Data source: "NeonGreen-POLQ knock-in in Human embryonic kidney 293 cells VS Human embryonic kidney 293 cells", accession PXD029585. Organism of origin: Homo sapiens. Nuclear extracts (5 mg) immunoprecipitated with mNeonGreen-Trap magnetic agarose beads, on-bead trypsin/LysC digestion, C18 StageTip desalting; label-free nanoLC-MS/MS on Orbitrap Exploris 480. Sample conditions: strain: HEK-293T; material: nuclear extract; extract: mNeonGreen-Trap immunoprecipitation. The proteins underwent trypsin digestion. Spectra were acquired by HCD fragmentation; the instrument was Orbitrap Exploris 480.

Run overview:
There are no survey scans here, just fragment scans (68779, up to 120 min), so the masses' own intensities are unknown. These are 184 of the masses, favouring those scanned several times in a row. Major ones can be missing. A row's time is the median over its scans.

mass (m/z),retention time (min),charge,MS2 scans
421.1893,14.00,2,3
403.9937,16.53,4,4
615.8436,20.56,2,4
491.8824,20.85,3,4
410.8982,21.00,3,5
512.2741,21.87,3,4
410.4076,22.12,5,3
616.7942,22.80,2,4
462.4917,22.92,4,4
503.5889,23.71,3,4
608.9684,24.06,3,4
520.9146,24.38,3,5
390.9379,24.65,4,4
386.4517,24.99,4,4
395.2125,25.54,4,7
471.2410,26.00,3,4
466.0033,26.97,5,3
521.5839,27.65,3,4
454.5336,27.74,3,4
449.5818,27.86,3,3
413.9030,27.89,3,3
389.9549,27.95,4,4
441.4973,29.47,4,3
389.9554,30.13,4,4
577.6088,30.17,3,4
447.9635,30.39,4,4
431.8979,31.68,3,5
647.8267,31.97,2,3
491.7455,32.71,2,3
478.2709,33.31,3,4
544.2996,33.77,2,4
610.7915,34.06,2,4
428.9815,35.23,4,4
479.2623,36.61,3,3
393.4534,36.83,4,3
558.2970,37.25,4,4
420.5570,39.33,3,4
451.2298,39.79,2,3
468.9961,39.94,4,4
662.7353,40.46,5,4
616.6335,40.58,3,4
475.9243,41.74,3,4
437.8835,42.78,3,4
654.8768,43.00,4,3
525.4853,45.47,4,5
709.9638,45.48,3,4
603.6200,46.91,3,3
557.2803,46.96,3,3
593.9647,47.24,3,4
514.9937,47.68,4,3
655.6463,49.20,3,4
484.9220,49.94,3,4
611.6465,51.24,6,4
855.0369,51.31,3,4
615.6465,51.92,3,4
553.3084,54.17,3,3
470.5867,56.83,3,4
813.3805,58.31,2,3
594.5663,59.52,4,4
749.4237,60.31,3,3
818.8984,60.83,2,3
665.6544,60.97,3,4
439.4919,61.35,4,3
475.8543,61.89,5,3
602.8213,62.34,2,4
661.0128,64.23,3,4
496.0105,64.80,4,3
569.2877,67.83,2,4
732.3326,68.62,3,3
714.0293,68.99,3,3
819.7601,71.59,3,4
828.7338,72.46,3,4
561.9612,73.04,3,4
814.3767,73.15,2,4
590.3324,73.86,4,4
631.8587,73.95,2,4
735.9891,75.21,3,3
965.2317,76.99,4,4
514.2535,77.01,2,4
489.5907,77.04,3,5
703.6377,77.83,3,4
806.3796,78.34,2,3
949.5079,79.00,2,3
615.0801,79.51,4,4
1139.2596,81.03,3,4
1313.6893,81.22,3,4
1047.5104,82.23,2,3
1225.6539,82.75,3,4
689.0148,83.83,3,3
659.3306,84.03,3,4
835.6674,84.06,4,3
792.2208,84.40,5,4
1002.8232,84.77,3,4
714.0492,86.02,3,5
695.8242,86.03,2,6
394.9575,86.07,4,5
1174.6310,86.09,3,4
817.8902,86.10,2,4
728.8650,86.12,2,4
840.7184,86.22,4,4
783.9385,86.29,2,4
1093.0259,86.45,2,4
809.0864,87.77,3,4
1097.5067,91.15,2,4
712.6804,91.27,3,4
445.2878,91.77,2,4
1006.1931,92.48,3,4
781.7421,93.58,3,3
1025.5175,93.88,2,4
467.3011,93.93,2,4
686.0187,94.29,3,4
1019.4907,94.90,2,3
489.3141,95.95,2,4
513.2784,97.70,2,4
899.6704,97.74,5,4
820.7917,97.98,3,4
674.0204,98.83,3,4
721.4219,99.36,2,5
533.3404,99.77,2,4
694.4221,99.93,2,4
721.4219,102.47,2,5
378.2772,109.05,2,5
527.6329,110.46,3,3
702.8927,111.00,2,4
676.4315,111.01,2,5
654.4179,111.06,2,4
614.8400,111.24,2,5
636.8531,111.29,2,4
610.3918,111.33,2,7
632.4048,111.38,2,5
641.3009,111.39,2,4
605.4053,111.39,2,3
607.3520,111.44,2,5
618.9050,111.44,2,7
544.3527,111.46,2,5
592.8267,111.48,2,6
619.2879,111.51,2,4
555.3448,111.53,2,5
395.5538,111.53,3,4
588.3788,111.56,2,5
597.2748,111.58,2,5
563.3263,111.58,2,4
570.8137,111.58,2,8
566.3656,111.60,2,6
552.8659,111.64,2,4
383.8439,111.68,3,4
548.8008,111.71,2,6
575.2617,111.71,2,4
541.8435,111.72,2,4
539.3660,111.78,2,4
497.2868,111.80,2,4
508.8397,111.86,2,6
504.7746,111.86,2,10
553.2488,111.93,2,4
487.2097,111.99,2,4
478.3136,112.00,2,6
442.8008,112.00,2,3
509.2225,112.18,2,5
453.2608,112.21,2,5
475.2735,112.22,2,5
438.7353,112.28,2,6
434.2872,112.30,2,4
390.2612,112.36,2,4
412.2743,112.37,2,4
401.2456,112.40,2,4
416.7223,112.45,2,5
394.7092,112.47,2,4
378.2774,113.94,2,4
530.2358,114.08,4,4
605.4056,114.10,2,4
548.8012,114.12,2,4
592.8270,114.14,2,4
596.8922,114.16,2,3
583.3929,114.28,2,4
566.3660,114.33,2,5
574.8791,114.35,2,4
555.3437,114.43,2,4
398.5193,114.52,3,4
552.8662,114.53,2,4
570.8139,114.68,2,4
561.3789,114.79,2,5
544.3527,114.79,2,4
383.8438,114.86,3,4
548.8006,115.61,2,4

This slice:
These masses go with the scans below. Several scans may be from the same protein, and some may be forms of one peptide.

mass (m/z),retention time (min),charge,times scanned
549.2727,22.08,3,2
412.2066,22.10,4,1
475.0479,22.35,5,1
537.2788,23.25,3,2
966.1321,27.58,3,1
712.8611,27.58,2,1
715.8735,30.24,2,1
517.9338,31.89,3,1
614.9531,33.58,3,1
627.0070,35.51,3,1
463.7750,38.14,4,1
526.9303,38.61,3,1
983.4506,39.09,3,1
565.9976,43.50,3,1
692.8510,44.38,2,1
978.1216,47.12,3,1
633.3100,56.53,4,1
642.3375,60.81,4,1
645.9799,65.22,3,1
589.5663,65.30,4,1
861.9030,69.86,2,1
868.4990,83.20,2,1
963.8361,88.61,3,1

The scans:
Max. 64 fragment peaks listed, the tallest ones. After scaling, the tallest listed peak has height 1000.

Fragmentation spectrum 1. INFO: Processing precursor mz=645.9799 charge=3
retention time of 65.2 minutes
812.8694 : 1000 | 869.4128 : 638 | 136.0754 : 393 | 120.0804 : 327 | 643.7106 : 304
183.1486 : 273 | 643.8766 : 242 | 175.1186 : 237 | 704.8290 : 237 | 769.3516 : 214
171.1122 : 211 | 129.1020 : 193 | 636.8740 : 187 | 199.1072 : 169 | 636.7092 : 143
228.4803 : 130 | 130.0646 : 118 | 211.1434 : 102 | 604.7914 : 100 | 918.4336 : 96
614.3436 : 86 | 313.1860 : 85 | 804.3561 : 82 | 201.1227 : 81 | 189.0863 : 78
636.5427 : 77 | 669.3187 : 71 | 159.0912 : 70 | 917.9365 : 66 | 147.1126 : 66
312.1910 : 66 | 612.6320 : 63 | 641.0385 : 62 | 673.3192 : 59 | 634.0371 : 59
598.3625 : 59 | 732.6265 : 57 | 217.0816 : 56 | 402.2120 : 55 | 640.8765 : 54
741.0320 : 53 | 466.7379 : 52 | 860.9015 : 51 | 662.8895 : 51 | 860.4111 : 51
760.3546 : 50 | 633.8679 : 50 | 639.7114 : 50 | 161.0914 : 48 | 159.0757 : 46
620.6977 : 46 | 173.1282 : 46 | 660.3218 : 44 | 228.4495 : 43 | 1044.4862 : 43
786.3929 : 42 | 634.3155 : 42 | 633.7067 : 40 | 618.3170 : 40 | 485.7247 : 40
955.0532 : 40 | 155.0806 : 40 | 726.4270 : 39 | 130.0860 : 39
Matched peaks:
y1 +R 175.1186
y6²⁺ 402.2120
y7²⁺ +E 466.7379
y9²⁺ +FE 604.7914
y10²⁺ +E 669.3187
y11²⁺ +A 704.8290
y12²⁺ +E 769.3516
y13²⁺ +S 812.8694
y14²⁺ +L 869.4128
y15²⁺ +P 917.9365
b2 +TP 199.1072
b3 +L 312.1910
y5-NH3 673.3192
y6-NH3 786.3929
y8-NH3 1044.4862
y12-H2O²⁺ 760.3546
y13-NH3²⁺ 804.3561
y14-H2O²⁺ 860.4111
y14-NH3²⁺ 860.9015
a2 171.1122
internal-LS-CO 173.1282
internal-PL-CO 183.1486
internal-SE-CO 189.0863
internal-LS 201.1227
internal-PL 211.1434
internal-SE 217.0816
Imm-F 120.0804
y15²⁺ isotope 918.4336
Top hit: TPLSEAEFEEIMNRNR
Estimated confidence: high, 99%

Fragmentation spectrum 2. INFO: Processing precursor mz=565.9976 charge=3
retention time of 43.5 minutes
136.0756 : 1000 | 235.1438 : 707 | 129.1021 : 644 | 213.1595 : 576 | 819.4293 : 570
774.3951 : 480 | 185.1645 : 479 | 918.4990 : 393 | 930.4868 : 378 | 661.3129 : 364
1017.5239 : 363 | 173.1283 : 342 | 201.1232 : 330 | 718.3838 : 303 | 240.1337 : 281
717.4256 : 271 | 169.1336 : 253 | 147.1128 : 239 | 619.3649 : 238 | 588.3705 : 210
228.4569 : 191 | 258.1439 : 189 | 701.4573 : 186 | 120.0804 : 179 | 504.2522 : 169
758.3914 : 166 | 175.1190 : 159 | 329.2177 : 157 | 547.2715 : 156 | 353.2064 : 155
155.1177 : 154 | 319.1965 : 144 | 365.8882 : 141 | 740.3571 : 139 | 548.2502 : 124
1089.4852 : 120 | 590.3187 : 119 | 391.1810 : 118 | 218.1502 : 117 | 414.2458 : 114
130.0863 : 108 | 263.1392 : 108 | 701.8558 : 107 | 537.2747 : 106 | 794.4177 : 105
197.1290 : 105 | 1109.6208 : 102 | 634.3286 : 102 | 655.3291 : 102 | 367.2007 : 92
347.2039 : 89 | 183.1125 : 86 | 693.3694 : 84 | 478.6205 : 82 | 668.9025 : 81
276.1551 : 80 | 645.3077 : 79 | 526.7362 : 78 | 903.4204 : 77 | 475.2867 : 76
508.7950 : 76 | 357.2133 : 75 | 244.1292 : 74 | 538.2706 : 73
Matched peaks:
y1 +K 147.1128
y2 +A 218.1502
y3 +T 319.1965
y6 +GIV 588.3705
y7 +I 701.4573
y11 1109.6208
y12²⁺ +K 619.3649
y13²⁺ +V 668.9025
y14²⁺ +P 717.4256
y14³⁺ 478.6205
b2 +YV 263.1392
y1-H2O 129.1021
y1-NH3 130.0863
y2-NH3 201.1232
a2 235.1438
internal-PVKGDH 634.3286
Imm-Y 136.0756
Top hit: YVPVKGDHVIGIVTAK
Estimated confidence: high, 99%

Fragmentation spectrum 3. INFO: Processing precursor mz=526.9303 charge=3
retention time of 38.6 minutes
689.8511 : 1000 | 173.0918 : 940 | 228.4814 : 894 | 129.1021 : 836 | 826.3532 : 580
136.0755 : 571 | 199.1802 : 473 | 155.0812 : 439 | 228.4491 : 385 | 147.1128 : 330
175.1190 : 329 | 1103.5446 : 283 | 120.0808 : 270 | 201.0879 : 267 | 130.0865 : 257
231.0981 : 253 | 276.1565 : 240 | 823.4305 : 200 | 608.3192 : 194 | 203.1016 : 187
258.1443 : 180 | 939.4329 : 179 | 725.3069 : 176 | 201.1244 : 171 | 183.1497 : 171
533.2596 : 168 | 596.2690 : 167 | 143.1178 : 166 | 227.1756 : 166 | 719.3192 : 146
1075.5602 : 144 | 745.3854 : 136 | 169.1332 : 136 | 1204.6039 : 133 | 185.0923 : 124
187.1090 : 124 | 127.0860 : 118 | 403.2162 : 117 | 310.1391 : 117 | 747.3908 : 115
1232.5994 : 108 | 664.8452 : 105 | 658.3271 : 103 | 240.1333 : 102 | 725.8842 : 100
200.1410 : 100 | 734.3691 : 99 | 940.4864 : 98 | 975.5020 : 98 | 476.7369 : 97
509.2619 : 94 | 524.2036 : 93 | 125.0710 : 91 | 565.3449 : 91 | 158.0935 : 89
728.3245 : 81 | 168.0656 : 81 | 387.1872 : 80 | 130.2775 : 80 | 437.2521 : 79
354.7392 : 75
Matched peaks:
y1 +K 147.1128
y2 +E 276.1565
y3²⁺ +E 203.1016
y5 +GA 533.2596
y7 +GE 719.3192
y12²⁺ 608.3192
y13²⁺ +Y 689.8511
b2 +AE 201.0879
b7 747.3908
b11 1103.5446
y1-H2O 129.1021
y1-NH3 130.0865
y2-H2O 258.1443
y3-H2O 387.1872
a2 173.0918
Imm-Y 136.0755
Top hit: AEYGRLGLGEGAEEK
Estimated confidence: high, 99%

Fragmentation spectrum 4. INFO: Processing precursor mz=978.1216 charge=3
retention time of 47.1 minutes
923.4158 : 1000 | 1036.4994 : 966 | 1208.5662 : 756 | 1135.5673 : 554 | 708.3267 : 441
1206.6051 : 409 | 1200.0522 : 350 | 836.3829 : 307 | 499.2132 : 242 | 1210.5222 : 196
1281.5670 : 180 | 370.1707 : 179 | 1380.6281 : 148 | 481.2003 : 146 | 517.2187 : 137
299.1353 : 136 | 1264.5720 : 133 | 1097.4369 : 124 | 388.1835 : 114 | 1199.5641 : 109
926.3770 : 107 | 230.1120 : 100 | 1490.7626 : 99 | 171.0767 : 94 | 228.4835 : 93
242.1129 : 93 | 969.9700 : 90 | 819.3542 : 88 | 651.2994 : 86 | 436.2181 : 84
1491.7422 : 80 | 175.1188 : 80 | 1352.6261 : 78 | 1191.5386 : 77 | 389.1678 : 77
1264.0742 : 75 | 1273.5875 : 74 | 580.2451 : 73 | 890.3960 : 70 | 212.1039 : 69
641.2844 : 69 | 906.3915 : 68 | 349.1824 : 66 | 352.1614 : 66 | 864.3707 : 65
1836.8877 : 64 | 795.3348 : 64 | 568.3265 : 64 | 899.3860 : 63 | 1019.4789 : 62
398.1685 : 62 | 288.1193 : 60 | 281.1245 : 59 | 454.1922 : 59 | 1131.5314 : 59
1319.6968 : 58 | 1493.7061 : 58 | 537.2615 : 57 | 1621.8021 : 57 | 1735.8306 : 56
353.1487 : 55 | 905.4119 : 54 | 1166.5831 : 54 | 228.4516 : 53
Matched peaks:
y1 +R 175.1188
y3 +SS 349.1824
y4 +S 436.2181
y5 +T 537.2615
y6 +N 651.2994
y7 +G 708.3267
y8 +Q 836.3829
y9 +S 923.4158
y10 +L 1036.4994
y11 +V 1135.5673
y12 +A 1206.6051
y13 +L 1319.6968
y15 +GN 1490.7626
y16 +M 1621.8021
y17 +N 1735.8306
y18 +T 1836.8877
y22²⁺ 1131.5314
y24²⁺ +PG 1208.5662
b3 +GAT 230.1120
b5 +SA 388.1835
b6 +E 517.2187
b19²⁺ 899.3860
y8-NH3 819.3542
y9-H2O 905.4119
y9-NH3 906.3915
y10-NH3 1019.4789
y24-H2O²⁺ 1199.5641
y24-NH3²⁺ 1200.0522
y25-H2O²⁺ 1264.0742
y25-NH3²⁺ 1264.5720
b3-H2O 212.1039
b4-H2O 299.1353
b5-H2O 370.1707
b6-H2O 499.2132
b19-H2O²⁺ 890.3960
internal-PGS 242.1129
internal-SAE 288.1193
internal-TSAE 389.1678
internal-PGSSNH 580.2451
Top hit: GATSAEPGSSNHTNMGNLAVLSQGNTSSSR
Estimated confidence: high, 99%

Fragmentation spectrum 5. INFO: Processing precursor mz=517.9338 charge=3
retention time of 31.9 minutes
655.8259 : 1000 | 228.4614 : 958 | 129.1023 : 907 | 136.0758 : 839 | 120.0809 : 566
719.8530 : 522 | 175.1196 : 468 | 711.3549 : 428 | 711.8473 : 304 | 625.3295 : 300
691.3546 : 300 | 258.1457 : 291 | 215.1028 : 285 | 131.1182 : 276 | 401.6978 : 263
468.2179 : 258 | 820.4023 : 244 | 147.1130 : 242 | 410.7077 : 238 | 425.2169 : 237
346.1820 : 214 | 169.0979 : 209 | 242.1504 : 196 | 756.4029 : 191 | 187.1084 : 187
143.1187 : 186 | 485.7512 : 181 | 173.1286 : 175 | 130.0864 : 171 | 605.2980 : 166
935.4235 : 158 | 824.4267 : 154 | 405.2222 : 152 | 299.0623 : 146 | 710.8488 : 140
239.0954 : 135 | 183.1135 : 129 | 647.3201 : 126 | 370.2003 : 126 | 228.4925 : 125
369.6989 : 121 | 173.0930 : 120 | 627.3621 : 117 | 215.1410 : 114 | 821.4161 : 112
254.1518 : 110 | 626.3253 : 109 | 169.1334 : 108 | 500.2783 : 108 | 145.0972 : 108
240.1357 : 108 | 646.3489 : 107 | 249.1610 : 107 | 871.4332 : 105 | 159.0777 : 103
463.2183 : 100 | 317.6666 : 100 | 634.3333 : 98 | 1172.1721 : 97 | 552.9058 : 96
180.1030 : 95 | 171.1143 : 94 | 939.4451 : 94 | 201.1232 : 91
Matched peaks:
y1 +R 175.1196
y3 +SY 425.2169
y5 +SL 625.3295
y8 +GAA 824.4267
y9 +D 939.4451
y11²⁺ +NR 605.2980
y12²⁺ +T 655.8259
y13²⁺ +Q 719.8530
b2 +LQ 242.1504
y12-NH3²⁺ 647.3201
y13-H2O²⁺ 710.8488
b6-NH3 711.3549
Imm-Y 136.0758
Top hit: LQTNRDGAASLSYR
Estimated confidence: high, 99%

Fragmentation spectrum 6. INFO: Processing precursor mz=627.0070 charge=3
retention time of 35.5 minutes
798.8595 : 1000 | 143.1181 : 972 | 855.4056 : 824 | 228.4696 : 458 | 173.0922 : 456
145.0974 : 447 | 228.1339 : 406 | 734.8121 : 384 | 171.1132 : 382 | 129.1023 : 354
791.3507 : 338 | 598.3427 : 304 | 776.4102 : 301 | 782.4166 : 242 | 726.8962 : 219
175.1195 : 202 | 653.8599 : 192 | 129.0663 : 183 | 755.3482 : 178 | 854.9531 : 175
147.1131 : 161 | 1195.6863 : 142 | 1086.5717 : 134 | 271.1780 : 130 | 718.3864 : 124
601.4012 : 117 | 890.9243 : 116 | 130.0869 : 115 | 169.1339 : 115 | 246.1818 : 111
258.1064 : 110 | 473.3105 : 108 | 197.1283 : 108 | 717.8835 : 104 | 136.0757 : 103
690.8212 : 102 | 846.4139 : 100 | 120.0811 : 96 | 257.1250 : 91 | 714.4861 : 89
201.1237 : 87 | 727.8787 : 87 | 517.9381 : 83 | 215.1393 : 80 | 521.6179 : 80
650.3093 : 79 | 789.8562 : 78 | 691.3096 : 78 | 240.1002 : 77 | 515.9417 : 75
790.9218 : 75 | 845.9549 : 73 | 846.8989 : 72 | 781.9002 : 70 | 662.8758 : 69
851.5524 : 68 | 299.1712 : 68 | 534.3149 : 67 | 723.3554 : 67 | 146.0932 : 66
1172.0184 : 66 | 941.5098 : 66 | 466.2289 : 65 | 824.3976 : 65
Matched peaks:
y1 +K 147.1131
y2 +V 246.1818
y4 +VQ 473.3105
y5 +K 601.4012
y6 +I 714.4861
y7 +H 851.5524
y9²⁺ +TD 534.3149
y11 +GA 1195.6863
y11²⁺ 598.3427
y13²⁺ +EQ 726.8962
y14²⁺ +Q 790.9218
y16²⁺ +GA 854.9531
b2 +GL 171.1132
b3 +G 228.1339
b4 +A 299.1712
y1-H2O 129.1023
y1-NH3 130.0869
y12-NH3²⁺ 653.8599
y13-H2O²⁺ 717.8835
y13-NH3²⁺ 718.3864
y14-NH3²⁺ 782.4166
y16-H2O²⁺ 845.9549
b8-H2O 723.3554
a2 143.1181
a4 271.1780
internal-GAQ 257.1250
Top hit: GLGAQEQGATDHIKVQVK
Estimated confidence: high, 99%

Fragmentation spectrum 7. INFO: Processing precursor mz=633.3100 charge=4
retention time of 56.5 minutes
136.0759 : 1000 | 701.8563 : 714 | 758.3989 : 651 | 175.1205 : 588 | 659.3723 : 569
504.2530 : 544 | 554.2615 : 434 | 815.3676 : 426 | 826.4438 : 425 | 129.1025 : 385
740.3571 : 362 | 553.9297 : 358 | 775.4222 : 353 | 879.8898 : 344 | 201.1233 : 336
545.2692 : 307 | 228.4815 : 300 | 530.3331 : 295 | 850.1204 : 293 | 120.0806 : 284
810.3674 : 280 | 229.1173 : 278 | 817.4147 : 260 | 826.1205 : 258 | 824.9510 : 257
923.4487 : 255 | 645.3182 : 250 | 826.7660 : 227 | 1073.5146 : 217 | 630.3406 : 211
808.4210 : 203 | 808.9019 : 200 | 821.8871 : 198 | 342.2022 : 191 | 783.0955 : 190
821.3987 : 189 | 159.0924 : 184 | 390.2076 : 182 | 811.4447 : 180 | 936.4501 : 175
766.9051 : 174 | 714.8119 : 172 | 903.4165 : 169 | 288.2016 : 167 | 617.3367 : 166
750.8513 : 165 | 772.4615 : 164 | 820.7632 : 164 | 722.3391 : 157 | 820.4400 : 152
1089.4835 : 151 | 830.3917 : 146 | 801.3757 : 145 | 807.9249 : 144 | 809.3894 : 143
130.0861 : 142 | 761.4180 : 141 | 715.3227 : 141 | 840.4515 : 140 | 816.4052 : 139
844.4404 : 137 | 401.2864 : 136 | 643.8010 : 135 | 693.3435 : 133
Matched peaks:
y1 +R 175.1205
y2 +L 288.2016
y3 +L 401.2864
y4 +E 530.3331
y5 +E 659.3723
y6 +I 772.4615
b8 936.4501
b9 +H 1073.5146
b13²⁺ 722.3391
b14²⁺ +G 750.8513
b15²⁺ +E 815.3676
b16²⁺ +E 879.8898
Top hit: HRDEVVAEHPDASGEEIEELLR
Estimated confidence: high, 99%

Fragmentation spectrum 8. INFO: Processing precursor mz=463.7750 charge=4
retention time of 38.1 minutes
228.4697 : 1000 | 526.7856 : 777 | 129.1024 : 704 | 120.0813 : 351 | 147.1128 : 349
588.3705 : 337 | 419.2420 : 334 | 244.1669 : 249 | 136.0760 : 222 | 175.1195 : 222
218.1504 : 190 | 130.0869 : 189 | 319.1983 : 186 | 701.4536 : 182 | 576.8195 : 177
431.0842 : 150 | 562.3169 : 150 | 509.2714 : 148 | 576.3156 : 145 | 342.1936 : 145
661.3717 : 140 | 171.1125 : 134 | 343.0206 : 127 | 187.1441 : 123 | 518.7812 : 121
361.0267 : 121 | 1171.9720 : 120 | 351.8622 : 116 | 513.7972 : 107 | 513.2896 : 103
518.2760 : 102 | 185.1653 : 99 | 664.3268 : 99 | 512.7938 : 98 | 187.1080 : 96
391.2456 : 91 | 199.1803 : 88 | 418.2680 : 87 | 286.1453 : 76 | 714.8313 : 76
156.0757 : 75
Relative to scan 2, the neutral mass is about 156.10 Da heavier. Recurring here: that scan's y1, y2, y3, y6 and y7. Moved by the same mass: scan 2's b2 to 419.2420 (b3 here).
Matched peaks:
y1 +K 147.1128
y2 +A 218.1504
y3 +T 319.1983
y4 +V 418.2680
y6 +GI 588.3705
y7 +I 701.4536
b3 +RYV 419.2420
b9²⁺ 526.7856
b10²⁺ +V 576.3156
b12²⁺ +IG 661.3717
y1-H2O 129.1024
y1-NH3 130.0869
b9-NH3²⁺ 518.2760
a3 391.2456
Imm-Y 136.0760
b9-NH3²⁺ isotope 518.7812
b10²⁺ isotope 576.8195
Top hit: RYVPVKGDHVIGIVTAK
Estimated confidence: high, 99%

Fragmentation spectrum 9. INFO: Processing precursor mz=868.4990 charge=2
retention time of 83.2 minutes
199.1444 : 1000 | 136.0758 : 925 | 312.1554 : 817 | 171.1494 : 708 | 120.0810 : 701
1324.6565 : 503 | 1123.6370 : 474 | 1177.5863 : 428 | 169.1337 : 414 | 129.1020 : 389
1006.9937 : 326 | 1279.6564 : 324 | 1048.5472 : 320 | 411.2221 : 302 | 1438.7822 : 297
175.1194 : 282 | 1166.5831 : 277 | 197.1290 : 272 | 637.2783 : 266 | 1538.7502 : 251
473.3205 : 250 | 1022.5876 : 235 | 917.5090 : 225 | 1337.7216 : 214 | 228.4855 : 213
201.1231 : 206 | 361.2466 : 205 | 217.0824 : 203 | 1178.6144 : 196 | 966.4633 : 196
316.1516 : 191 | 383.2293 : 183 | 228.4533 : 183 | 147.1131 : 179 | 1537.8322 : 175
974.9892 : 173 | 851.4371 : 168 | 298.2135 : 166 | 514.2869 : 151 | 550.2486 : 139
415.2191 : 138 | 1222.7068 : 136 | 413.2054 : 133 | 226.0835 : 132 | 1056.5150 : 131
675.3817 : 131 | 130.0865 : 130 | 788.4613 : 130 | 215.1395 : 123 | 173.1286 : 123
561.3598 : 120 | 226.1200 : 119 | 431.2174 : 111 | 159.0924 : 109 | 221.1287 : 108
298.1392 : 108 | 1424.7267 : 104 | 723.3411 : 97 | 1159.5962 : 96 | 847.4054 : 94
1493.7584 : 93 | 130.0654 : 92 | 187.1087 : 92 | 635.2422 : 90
Matched peaks:
y1 +K 147.1131
y3 +TI 361.2466
y5 +TV 561.3598
y9 1022.5876
y10 +T 1123.6370
y11 +V 1222.7068
y12 +D 1337.7216
y13 +T 1438.7822
b2 +VV 199.1444
b3 +V 298.2135
b5 +TD 514.2869
y1-H2O 129.1020
y1-NH3 130.0865
a2 171.1494
internal-VTD-H2O 298.1392
internal-VTD 316.1516
internal-VVTD 415.2191
Imm-F 120.0810
Top hit: VVVTDVTSNFLTVTIK
Estimated confidence: high, 99%
Likely also present: TDITYPAGFM(+15.99)DVISIDKTGENFR (3+), giving y1 175.1194, b2 217.0824, b4 431.2174, y6 723.3411, y7 851.4371, b9 966.4633, y10 1166.5831, y13 1493.7584

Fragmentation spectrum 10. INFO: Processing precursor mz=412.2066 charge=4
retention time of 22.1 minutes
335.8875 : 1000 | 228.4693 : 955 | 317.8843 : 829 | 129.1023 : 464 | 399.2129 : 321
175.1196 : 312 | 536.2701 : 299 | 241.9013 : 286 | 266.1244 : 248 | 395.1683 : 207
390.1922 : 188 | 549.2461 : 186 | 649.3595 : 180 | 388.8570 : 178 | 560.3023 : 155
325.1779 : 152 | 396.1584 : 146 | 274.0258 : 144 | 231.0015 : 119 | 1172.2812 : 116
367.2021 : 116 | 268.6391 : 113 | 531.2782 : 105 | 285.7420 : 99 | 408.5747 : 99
Matched peaks:
y1 +R 175.1196
y3 +SH 399.2129
y4 +H 536.2701
y4²⁺ 268.6391
y5 +L 649.3595
y5²⁺ 325.1779
b2 +HQ 266.1244
b3 +E 395.1683
y9-H2O²⁺ 531.2782
b5-H2O 549.2461
Top hit: HQEATETSLLHSHR
Estimated confidence: fairly high, 90%

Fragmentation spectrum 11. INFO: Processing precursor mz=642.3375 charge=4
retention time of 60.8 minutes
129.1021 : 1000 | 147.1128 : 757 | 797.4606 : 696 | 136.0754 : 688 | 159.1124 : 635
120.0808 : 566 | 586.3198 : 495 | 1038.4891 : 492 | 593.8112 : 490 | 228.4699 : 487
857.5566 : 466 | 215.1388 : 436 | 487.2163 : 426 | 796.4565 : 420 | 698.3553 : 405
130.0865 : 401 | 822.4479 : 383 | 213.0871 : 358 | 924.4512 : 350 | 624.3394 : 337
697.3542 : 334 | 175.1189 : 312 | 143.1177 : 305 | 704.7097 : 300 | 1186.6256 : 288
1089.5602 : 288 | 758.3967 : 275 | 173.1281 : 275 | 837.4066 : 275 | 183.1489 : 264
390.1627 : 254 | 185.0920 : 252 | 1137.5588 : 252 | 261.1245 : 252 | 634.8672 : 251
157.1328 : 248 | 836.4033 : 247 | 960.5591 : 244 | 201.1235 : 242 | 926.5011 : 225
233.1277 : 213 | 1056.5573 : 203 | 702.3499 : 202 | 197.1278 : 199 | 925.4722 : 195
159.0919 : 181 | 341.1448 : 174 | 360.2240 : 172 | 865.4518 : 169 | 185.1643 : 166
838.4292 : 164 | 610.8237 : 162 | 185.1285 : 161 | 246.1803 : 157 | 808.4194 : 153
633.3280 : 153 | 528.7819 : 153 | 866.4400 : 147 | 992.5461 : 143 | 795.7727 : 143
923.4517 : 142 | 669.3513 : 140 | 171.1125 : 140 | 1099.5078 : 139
Matched peaks:
y1 +R 175.1189
y7 822.4479
y9 +GL 992.5461
y12²⁺ +PSA 624.3394
y20²⁺ 1056.5573
y20³⁺ 704.7097
b8 923.4517
b20-H2O²⁺ 1038.4891
a2 215.1388
Imm-Y 136.0754
Top hit: ELPDPSQRPLGEPSAGLGEYLKGR
Estimated confidence: fairly high, 90%

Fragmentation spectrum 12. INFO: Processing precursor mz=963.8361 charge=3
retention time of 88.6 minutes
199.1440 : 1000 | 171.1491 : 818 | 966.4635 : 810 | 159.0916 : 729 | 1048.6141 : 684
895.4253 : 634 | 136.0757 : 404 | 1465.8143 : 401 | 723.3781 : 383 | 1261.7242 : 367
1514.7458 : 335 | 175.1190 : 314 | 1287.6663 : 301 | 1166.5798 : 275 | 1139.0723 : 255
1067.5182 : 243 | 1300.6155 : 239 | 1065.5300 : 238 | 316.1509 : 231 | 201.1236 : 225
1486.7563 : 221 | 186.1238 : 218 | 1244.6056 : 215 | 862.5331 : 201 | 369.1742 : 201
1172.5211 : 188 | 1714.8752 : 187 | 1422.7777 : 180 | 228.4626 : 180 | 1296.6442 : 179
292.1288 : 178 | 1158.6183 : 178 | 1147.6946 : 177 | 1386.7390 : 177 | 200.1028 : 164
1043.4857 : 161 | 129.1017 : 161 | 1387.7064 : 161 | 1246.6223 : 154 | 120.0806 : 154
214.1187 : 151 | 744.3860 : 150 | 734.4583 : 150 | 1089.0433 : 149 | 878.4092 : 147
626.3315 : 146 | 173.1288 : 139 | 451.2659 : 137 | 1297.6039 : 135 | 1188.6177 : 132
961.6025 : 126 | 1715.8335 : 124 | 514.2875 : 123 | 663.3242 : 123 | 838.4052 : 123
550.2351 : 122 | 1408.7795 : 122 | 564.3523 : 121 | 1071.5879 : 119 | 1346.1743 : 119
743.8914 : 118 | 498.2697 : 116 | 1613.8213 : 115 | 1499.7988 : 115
Relative to scan 9, this peptide measures about 1153.50 Da heavier. Shared peaks include scan 9's b2 and b5. Shifted by that mass: scan 9's y1 to 1300.6155 (y11 here), y3 to 1514.7458 (y13 here), y5 to 1714.8752 (y15 here).
Matched peaks:
y4 498.2697
y5 +Q 626.3315
y9 1043.4857
y10 +E 1172.5211
y11 +K 1300.6155
y13 +TI 1514.7458
y14 +V 1613.8213
y15 +T 1714.8752
y20²⁺ 1139.0723
y21²⁺ +V 1188.6177
y23²⁺ +TD 1296.6442
y24²⁺ +V 1346.1743
b2 +VV 199.1440
b5 +VTD 514.2875
y1-H2O 129.1017
a2 171.1491
internal-VTD 316.1509
Imm-F 120.0806
Top hit: VVVTDVTSNFLTVTIKESNTDQGFFK
Estimated confidence: fairly high, 90%
Likely also present: GLYQGFNVSVQGIIIYR (2+), giving y1 175.1190, y3 451.2659, y4 564.3523, y6 734.4583, b9 966.4635, y9 1048.6141, b10 1065.5300, y11 1261.7242, y13 1465.8143

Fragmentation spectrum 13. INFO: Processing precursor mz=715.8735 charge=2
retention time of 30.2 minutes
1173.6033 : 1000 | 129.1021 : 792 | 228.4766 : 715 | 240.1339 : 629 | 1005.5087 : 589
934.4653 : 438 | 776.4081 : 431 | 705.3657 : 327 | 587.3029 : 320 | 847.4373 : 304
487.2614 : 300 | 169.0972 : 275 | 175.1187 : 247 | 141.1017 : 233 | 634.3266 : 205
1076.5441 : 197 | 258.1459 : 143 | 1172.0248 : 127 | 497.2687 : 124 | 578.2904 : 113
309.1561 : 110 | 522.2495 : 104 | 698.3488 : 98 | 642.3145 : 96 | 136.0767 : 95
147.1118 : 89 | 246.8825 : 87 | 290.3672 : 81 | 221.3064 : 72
Matched peaks:
y1 +R 175.1187
y4 +PSQ 487.2614
y5 +F 634.3266
y6 +A 705.3657
y7 +A 776.4081
y8 +A 847.4373
y9 +S 934.4653
y10 +A 1005.5087
y11 +A 1076.5441
y12 +P 1173.6033
y12²⁺ 587.3029
b2 +KE 258.1459
b5 +PAA 497.2687
y12-H2O²⁺ 578.2904
b2-H2O 240.1339
internal-PA-CO 141.1017
internal-PA 169.0972
Top hit: KEPAASAAAFPSQR
Estimated confidence: high, 99%

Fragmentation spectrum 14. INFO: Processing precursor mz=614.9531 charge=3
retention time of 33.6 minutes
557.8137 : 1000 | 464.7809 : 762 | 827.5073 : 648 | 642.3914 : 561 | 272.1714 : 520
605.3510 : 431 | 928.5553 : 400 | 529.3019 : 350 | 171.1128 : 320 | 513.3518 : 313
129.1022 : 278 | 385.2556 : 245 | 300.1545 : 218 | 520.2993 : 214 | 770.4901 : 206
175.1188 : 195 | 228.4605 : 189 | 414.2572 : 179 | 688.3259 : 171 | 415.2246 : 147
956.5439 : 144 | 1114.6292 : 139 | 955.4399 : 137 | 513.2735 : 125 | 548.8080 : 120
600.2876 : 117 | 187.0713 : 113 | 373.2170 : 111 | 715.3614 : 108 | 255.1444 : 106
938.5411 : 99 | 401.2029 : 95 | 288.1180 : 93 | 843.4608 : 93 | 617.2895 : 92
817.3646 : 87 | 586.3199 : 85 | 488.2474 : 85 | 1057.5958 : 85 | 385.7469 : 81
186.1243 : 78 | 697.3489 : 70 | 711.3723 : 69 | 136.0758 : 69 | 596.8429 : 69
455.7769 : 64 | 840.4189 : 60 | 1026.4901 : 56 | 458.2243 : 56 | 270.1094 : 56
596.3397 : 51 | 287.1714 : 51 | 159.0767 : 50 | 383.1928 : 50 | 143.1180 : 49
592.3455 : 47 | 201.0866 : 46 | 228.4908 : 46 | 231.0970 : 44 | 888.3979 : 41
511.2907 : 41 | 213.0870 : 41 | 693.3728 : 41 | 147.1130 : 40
Matched peaks:
y1 +R 175.1188
y2 +P 272.1714
y3 +T 373.2170
y4 +D 488.2474
y5 +E 617.2895
y6 +A 688.3259
y7 +E 817.3646
y8 +A 888.3979
b4 513.2735
b6 +PT 711.3723
b7 +E 840.4189
b8 +D 955.4399
b9 +A 1026.4901
y2-NH3 255.1444
b6-H2O 693.3728
Top hit: RIQDPTEDAEAEDTPR
Estimated confidence: high, 99%

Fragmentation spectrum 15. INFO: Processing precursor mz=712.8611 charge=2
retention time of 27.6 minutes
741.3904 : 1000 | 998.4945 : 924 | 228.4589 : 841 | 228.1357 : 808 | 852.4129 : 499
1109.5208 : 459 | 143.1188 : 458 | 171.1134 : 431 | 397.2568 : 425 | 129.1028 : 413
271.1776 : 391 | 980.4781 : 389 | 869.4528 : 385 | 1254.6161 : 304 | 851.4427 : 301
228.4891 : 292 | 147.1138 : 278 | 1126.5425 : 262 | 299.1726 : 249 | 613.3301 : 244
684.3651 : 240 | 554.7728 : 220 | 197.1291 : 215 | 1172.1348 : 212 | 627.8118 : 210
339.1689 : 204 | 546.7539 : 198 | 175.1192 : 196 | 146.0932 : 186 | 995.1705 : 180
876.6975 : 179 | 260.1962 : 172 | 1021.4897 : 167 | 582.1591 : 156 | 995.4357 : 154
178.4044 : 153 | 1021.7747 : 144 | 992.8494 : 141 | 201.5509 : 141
Compared with scan 6, the neutral mass is about 454.29 Da lighter. Shared peaks include that scan's b2, b3, b4 and y1. Shifted by that mass, divided by the ion's charge: that scan's y6 to 260.1962 (y2 here), y7 to 397.2568 (y3 here), y11 to 741.3904 (y7 here), y16²⁺ to 627.8118 (y12²⁺ here).
Matched peaks:
y1 +K 147.1138
y2 +I 260.1962
y3 +H 397.2568
y5 +TD 613.3301
y6 +A 684.3651
y7 +G 741.3904
y8 +Q 869.4528
y9 +E 998.4945
y10 +Q 1126.5425
y12 +GA 1254.6161
y12²⁺ 627.8118
b2 +GL 171.1134
b3 +G 228.1357
b4 +A 299.1726
y1-H2O 129.1028
y8-H2O 851.4427
y8-NH3 852.4129
y9-H2O 980.4781
y10-NH3 1109.5208
y10-H2O²⁺ 554.7728
a2 143.1188
a4 271.1776
Top hit: GLGAQEQGATDHIK
Estimated confidence: high, 99%

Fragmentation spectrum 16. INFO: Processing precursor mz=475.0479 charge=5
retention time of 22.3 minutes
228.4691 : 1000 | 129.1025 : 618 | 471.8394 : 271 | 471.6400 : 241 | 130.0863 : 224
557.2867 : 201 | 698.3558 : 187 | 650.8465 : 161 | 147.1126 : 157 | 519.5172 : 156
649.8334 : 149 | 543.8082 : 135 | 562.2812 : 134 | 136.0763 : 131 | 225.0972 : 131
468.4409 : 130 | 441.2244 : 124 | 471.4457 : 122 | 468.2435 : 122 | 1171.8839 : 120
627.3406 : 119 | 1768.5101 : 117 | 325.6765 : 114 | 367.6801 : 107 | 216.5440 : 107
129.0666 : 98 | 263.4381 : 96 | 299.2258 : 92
Matched peaks: no ion series assigned
Top hit: unidentified

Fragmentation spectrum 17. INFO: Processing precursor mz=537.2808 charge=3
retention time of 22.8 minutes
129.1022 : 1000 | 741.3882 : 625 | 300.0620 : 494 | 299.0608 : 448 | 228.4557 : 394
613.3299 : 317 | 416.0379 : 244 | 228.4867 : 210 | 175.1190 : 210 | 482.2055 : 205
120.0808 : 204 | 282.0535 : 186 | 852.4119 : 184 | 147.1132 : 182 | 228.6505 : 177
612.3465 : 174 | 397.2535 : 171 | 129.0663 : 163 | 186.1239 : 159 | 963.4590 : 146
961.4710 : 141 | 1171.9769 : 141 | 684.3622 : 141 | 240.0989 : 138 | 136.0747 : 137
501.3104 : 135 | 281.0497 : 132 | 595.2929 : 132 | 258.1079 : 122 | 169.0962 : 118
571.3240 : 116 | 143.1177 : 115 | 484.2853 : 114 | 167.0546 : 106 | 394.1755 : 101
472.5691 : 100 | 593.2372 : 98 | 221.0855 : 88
Against scan 15, this peptide measures about 185.11 Da heavier. Recurring here: that scan's y1, y3, y5 and y6. Shifted by that mass: that scan's b4 to 484.2853 (b6 here).
Matched peaks:
y1 +K 147.1132
y3 +HI 397.2535
y5 +TD 613.3299
y6 +A 684.3622
b2 +GK 186.1239
b6 484.2853
b7 +Q 612.3465
b8 +E 741.3882
y1-H2O 129.1022
b2-NH3 169.0962
b9-NH3 852.4119
Top hit: GKGLGAQEQGATDHIK
Estimated confidence: high, 99%

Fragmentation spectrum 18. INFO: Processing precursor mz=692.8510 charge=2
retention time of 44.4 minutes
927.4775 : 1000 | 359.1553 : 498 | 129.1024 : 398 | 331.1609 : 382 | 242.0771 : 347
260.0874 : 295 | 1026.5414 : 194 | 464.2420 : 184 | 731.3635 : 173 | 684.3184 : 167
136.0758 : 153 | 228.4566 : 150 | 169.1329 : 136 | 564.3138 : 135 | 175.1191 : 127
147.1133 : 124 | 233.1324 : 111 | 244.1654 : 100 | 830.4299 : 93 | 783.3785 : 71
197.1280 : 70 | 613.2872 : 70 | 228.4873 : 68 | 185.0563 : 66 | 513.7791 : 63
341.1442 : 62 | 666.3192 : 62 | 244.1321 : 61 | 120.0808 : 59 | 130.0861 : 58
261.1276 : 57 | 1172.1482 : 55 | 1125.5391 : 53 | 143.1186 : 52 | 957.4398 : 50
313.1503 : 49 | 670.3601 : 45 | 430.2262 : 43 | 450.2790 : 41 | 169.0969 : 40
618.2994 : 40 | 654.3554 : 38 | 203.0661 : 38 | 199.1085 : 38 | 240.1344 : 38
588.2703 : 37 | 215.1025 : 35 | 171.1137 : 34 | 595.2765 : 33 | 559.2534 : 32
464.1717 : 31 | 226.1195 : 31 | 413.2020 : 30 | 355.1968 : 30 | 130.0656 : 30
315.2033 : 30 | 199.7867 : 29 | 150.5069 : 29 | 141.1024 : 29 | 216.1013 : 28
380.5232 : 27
Matched peaks:
y1 +K 147.1133
y2 +P 244.1654
y3 +A 315.2033
y7 731.3635
y8 +V 830.4299
y9 +P 927.4775
y9²⁺ 464.2420
y10 +V 1026.5414
y10²⁺ 513.7791
b2 +DS 203.0661
b3 +G 260.0874
b4 +V 359.1553
b7 +VPV 654.3554
y1-H2O 129.1024
y1-NH3 130.0861
b2-H2O 185.0563
b3-H2O 242.0771
b4-H2O 341.1442
a4 331.1609
internal-AP-CO 141.1024
internal-AP 169.0969
internal-VP-CO 169.1329
internal-VP 197.1280
internal-PVGT 355.1968
Top hit: DSGVVPVGTEEAPK
Estimated confidence: high, 99%

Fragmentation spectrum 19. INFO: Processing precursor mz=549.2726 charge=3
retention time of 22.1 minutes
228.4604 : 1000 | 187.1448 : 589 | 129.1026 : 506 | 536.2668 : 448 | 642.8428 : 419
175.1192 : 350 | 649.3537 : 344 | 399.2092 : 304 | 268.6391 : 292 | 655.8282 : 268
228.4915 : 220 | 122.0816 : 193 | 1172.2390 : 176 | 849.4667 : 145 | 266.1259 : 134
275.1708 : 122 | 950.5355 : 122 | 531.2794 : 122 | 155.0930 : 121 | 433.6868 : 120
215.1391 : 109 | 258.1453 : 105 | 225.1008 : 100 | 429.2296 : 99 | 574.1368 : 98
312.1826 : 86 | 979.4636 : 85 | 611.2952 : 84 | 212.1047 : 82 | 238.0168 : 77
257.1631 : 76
Same neutral mass as scan 10, at another charge and at about the same time. Recurring here: scan 10's b2, y1, y3, y4, y4²⁺ and y5.
Matched peaks:
y1 +R 175.1192
y2 +H 312.1826
y3 +S 399.2092
y4 +H 536.2668
y4²⁺ 268.6391
y5 +L 649.3537
y7 +SL 849.4667
y8 +T 950.5355
b2 +HQ 266.1259
y9-H2O²⁺ 531.2794
b8-H2O²⁺ 433.6868
b9-H2O 979.4636
Top hit: HQEATETSLLHSHR
Estimated confidence: high, 99%

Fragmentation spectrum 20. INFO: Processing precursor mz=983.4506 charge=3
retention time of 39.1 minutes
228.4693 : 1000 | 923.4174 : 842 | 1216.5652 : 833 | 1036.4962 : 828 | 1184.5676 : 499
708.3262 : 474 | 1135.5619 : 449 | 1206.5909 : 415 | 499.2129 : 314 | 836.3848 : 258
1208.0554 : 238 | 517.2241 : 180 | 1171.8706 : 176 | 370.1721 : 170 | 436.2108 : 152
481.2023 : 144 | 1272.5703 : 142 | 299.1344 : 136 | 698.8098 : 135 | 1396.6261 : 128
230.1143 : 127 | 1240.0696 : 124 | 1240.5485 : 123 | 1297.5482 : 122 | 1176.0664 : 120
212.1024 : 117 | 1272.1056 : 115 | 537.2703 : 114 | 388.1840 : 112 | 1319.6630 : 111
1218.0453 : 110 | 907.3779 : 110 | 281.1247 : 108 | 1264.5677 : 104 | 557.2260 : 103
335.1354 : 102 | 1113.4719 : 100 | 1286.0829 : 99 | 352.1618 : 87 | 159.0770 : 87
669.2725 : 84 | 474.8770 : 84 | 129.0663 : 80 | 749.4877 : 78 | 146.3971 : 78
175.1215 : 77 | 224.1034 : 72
Relative to scan 4, this peptide measures about 15.99 Da heavier. The peaks in common include scan 4's y4, y5, y7, y8, y9, y10, y11 and y12. Shifted by that mass, divided by the ion's charge: scan 4's b19²⁺ to 907.3779, y24²⁺ to 1216.5652.
Matched peaks:
y1 +R 175.1215
y4 +SSS 436.2108
y5 +T 537.2703
y7 +GN 708.3262
y8 +Q 836.3848
y9 +S 923.4174
y10 +L 1036.4962
y11 +V 1135.5619
y12 +A 1206.5909
y24²⁺ 1216.5652
b2 +GA 129.0663
b3 +T 230.1143
b5 +SA 388.1840
b6 +E 517.2241
b19²⁺ 907.3779
y24-CH4SO²⁺ 1184.5676
y24-NH3²⁺ 1208.0554
y25-H2O²⁺ 1272.1056
y25-NH3²⁺ 1272.5703
b3-H2O 212.1024
b4-H2O 299.1344
b5-H2O 370.1721
b6-H2O 499.2129
internal-SA 159.0770
Top hit: GATSAEPGSSNHTNM(+15.99)GNLAVLSQGNTSSSR
Estimated confidence: fairly high, 90%

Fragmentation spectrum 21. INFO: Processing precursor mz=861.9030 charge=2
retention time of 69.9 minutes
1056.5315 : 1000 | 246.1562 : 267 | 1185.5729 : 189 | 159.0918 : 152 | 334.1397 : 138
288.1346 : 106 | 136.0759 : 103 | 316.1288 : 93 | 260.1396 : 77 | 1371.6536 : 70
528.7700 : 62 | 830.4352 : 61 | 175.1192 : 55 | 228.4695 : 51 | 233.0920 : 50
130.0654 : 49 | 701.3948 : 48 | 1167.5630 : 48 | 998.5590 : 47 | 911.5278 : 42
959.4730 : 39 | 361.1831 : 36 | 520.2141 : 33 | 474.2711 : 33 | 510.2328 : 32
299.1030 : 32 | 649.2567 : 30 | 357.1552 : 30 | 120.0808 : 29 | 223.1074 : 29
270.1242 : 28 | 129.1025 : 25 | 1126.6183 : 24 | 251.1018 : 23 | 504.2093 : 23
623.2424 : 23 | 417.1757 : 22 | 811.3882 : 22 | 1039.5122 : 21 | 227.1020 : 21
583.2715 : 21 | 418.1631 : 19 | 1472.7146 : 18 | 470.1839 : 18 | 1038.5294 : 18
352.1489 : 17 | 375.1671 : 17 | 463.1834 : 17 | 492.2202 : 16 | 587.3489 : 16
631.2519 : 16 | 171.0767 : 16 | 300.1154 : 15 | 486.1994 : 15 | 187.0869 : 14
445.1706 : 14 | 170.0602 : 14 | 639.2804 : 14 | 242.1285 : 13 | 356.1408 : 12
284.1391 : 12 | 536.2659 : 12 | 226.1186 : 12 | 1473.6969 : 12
Matched peaks:
y1 +R 175.1192
y2 +A 246.1562
y3 +D 361.1831
y4 +L 474.2711
y5 +I 587.3489
y6 +N 701.3948
y7 +E 830.4352
y8 +E 959.4730
y9 +P 1056.5315
y9²⁺ 528.7700
y10 +E 1185.5729
y11 +W 1371.6536
y12 +T 1472.7146
b2 +YS 251.1018
b3 +T 352.1489
y9-H2O 1038.5294
y9-NH3 1039.5122
y10-H2O 1167.5630
b2-H2O 233.0920
b3-H2O 334.1397
b4-H2O 520.2141
b5-H2O 649.2567
a2 223.1074
internal-EP 227.1020
internal-TW-CO 260.1396
internal-TW-H2O 270.1242
internal-TW 288.1346
internal-WE 316.1288
internal-STW-H2O 357.1552
internal-STW 375.1671
internal-TWE 417.1757
internal-STWE 504.2093
internal-PEENI 583.2715
Imm-Y 136.0759
Imm-W 159.0918
Top hit: YSTWEPEENILDAR
Estimated confidence: high, 99%

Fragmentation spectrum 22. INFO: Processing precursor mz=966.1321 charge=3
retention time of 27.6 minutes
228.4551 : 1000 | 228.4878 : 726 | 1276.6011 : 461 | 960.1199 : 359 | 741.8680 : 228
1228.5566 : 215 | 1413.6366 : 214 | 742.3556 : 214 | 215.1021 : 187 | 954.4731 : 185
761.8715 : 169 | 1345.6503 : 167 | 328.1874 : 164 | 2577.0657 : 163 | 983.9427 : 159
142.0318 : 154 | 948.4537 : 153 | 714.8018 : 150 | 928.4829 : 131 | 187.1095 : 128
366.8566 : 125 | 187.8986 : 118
Matched peaks:
y12 1345.6503
y13²⁺ +H 741.8680
b2 +DV 215.1021
b3 +L 328.1874
b12 1276.6011
b13 +H 1413.6366
b18²⁺ 983.9427
b9-NH3 928.4829
a2 187.1095
precursor-NH3³⁺ 960.1199
Top hit: DVLLSSSSRTDDHHGTEEPKQDTNVK via the M+1 peak
Estimated confidence: low, 60%

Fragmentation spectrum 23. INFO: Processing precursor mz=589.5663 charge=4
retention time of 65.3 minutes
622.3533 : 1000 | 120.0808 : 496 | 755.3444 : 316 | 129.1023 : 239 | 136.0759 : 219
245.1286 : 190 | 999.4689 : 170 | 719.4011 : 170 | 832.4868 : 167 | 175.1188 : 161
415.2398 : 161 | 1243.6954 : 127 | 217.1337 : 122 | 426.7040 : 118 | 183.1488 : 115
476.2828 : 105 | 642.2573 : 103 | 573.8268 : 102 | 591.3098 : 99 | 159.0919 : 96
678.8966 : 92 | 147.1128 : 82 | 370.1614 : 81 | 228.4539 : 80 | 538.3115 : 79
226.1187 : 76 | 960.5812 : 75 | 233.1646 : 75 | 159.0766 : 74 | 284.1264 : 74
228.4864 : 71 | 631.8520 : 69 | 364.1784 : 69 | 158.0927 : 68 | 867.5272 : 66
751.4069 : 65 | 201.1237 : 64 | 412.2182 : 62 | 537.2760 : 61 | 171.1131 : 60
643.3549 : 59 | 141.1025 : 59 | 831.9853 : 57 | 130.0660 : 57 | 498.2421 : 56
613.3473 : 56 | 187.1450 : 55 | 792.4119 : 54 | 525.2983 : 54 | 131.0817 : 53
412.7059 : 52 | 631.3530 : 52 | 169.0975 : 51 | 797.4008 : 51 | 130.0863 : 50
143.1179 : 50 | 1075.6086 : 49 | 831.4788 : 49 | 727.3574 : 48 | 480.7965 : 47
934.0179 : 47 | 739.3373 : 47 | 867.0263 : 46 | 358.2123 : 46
Matched peaks:
y1 +R 175.1188
y4 +LTS 476.2828
y5 +D 591.3098
y6 +K 719.4011
y7 +L 832.4868
y8 +K 960.5812
y8²⁺ 480.7965
y9 +D 1075.6086
y9²⁺ 538.3115
y10²⁺ +A 573.8268
y11 +P 1243.6954
y11²⁺ 622.3533
y11³⁺ 415.2398
y12²⁺ +I 678.8966
b6 642.2573
b7 +L 755.3444
b8²⁺ +P 426.7040
b9 +F 999.4689
y1-NH3 158.0927
y11-H2O²⁺ 613.3473
internal-PA-CO 141.1025
internal-PA 169.0975
internal-PF-CO 217.1337
internal-PF 245.1286
internal-PAD 284.1264
internal-LPF 358.2123
internal-PADK 412.2182
Imm-F 120.0808
Top hit: FNGHDALPFIPADKLKDLTSR
Estimated confidence: high, 99%

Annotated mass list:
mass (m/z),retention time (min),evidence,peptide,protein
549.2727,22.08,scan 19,HQEATETSLLHSHR,HASPIN
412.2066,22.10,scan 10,HQEATETSLLHSHR,HASPIN
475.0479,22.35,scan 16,unassigned,-
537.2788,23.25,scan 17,GKGLGAQEQGATDHIK,PINX1
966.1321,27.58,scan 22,DVLLSSSSRTDDHHGTEEPKQDTNVK via the M+1 peak (uncertain),"ZNF281, if the peptide is right"
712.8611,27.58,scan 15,GLGAQEQGATDHIK,PINX1
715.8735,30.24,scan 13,KEPAASAAAFPSQR,ZNF281
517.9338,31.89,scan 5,LQTNRDGAASLSYR,NUP210
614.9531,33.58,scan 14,RIQDPTEDAEAEDTPR,NSD2
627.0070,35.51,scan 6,GLGAQEQGATDHIKVQVK,PINX1
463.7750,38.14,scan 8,RYVPVKGDHVIGIVTAK,EXOSC3
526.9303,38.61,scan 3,AEYGRLGLGEGAEEK,RCC1
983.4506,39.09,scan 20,GATSAEPGSSNHTNM(+15.99)GNLAVLSQGNTSSSR,ZNF281
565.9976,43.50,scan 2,YVPVKGDHVIGIVTAK,EXOSC3
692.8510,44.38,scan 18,DSGVVPVGTEEAPK,TMEM126B
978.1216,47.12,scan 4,GATSAEPGSSNHTNMGNLAVLSQGNTSSSR,ZNF281
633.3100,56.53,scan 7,HRDEVVAEHPDASGEEIEELLR,NSD2
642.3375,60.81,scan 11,ELPDPSQRPLGEPSAGLGEYLKGR,CBX8
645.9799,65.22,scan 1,TPLSEAEFEEIMNRNR,CPSF6
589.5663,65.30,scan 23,FNGHDALPFIPADKLKDLTSR,NSD2
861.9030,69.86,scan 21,YSTWEPEENILDAR,CBX8
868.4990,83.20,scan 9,VVVTDVTSNFLTVTIK,CBX8
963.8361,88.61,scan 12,VVVTDVTSNFLTVTIKESNTDQGFFK,CBX8

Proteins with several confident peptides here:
- Scans 2 and 8: 2 peptides of Exosome complex component RRP40 (EXOSC3, Q9NQT5). These scans cover residues 108-124 of its 275 residues.
- Scans 4, 13 and 20: 2 peptides of Zinc finger protein 281 (ZNF281, Q9Y2X9). These scans cover residues 102-115 and 374-403 of its 895 residues. Scan 22 may belong here too.
- Scans 6, 15 and 17: 3 peptides of PIN2/TERF1-interacting telomerase inhibitor 1 (PINX1, Q96BK5). These scans cover residues 42-61 of its 328 residues.
- Scans 7, 14 and 23: 3 peptides of Histone-lysine N-methyltransferase NSD2 (NSD2, O96028). These scans cover residues 65-85, 467-488 and 531-546 of its 1365 residues.
- Scans 9, 11, 12 and 21: 4 peptides of Chromobox protein homolog 8 (CBX8, Q9HC52). These scans cover residues 39-52, 206-229 and 361-386 of its 389 residues.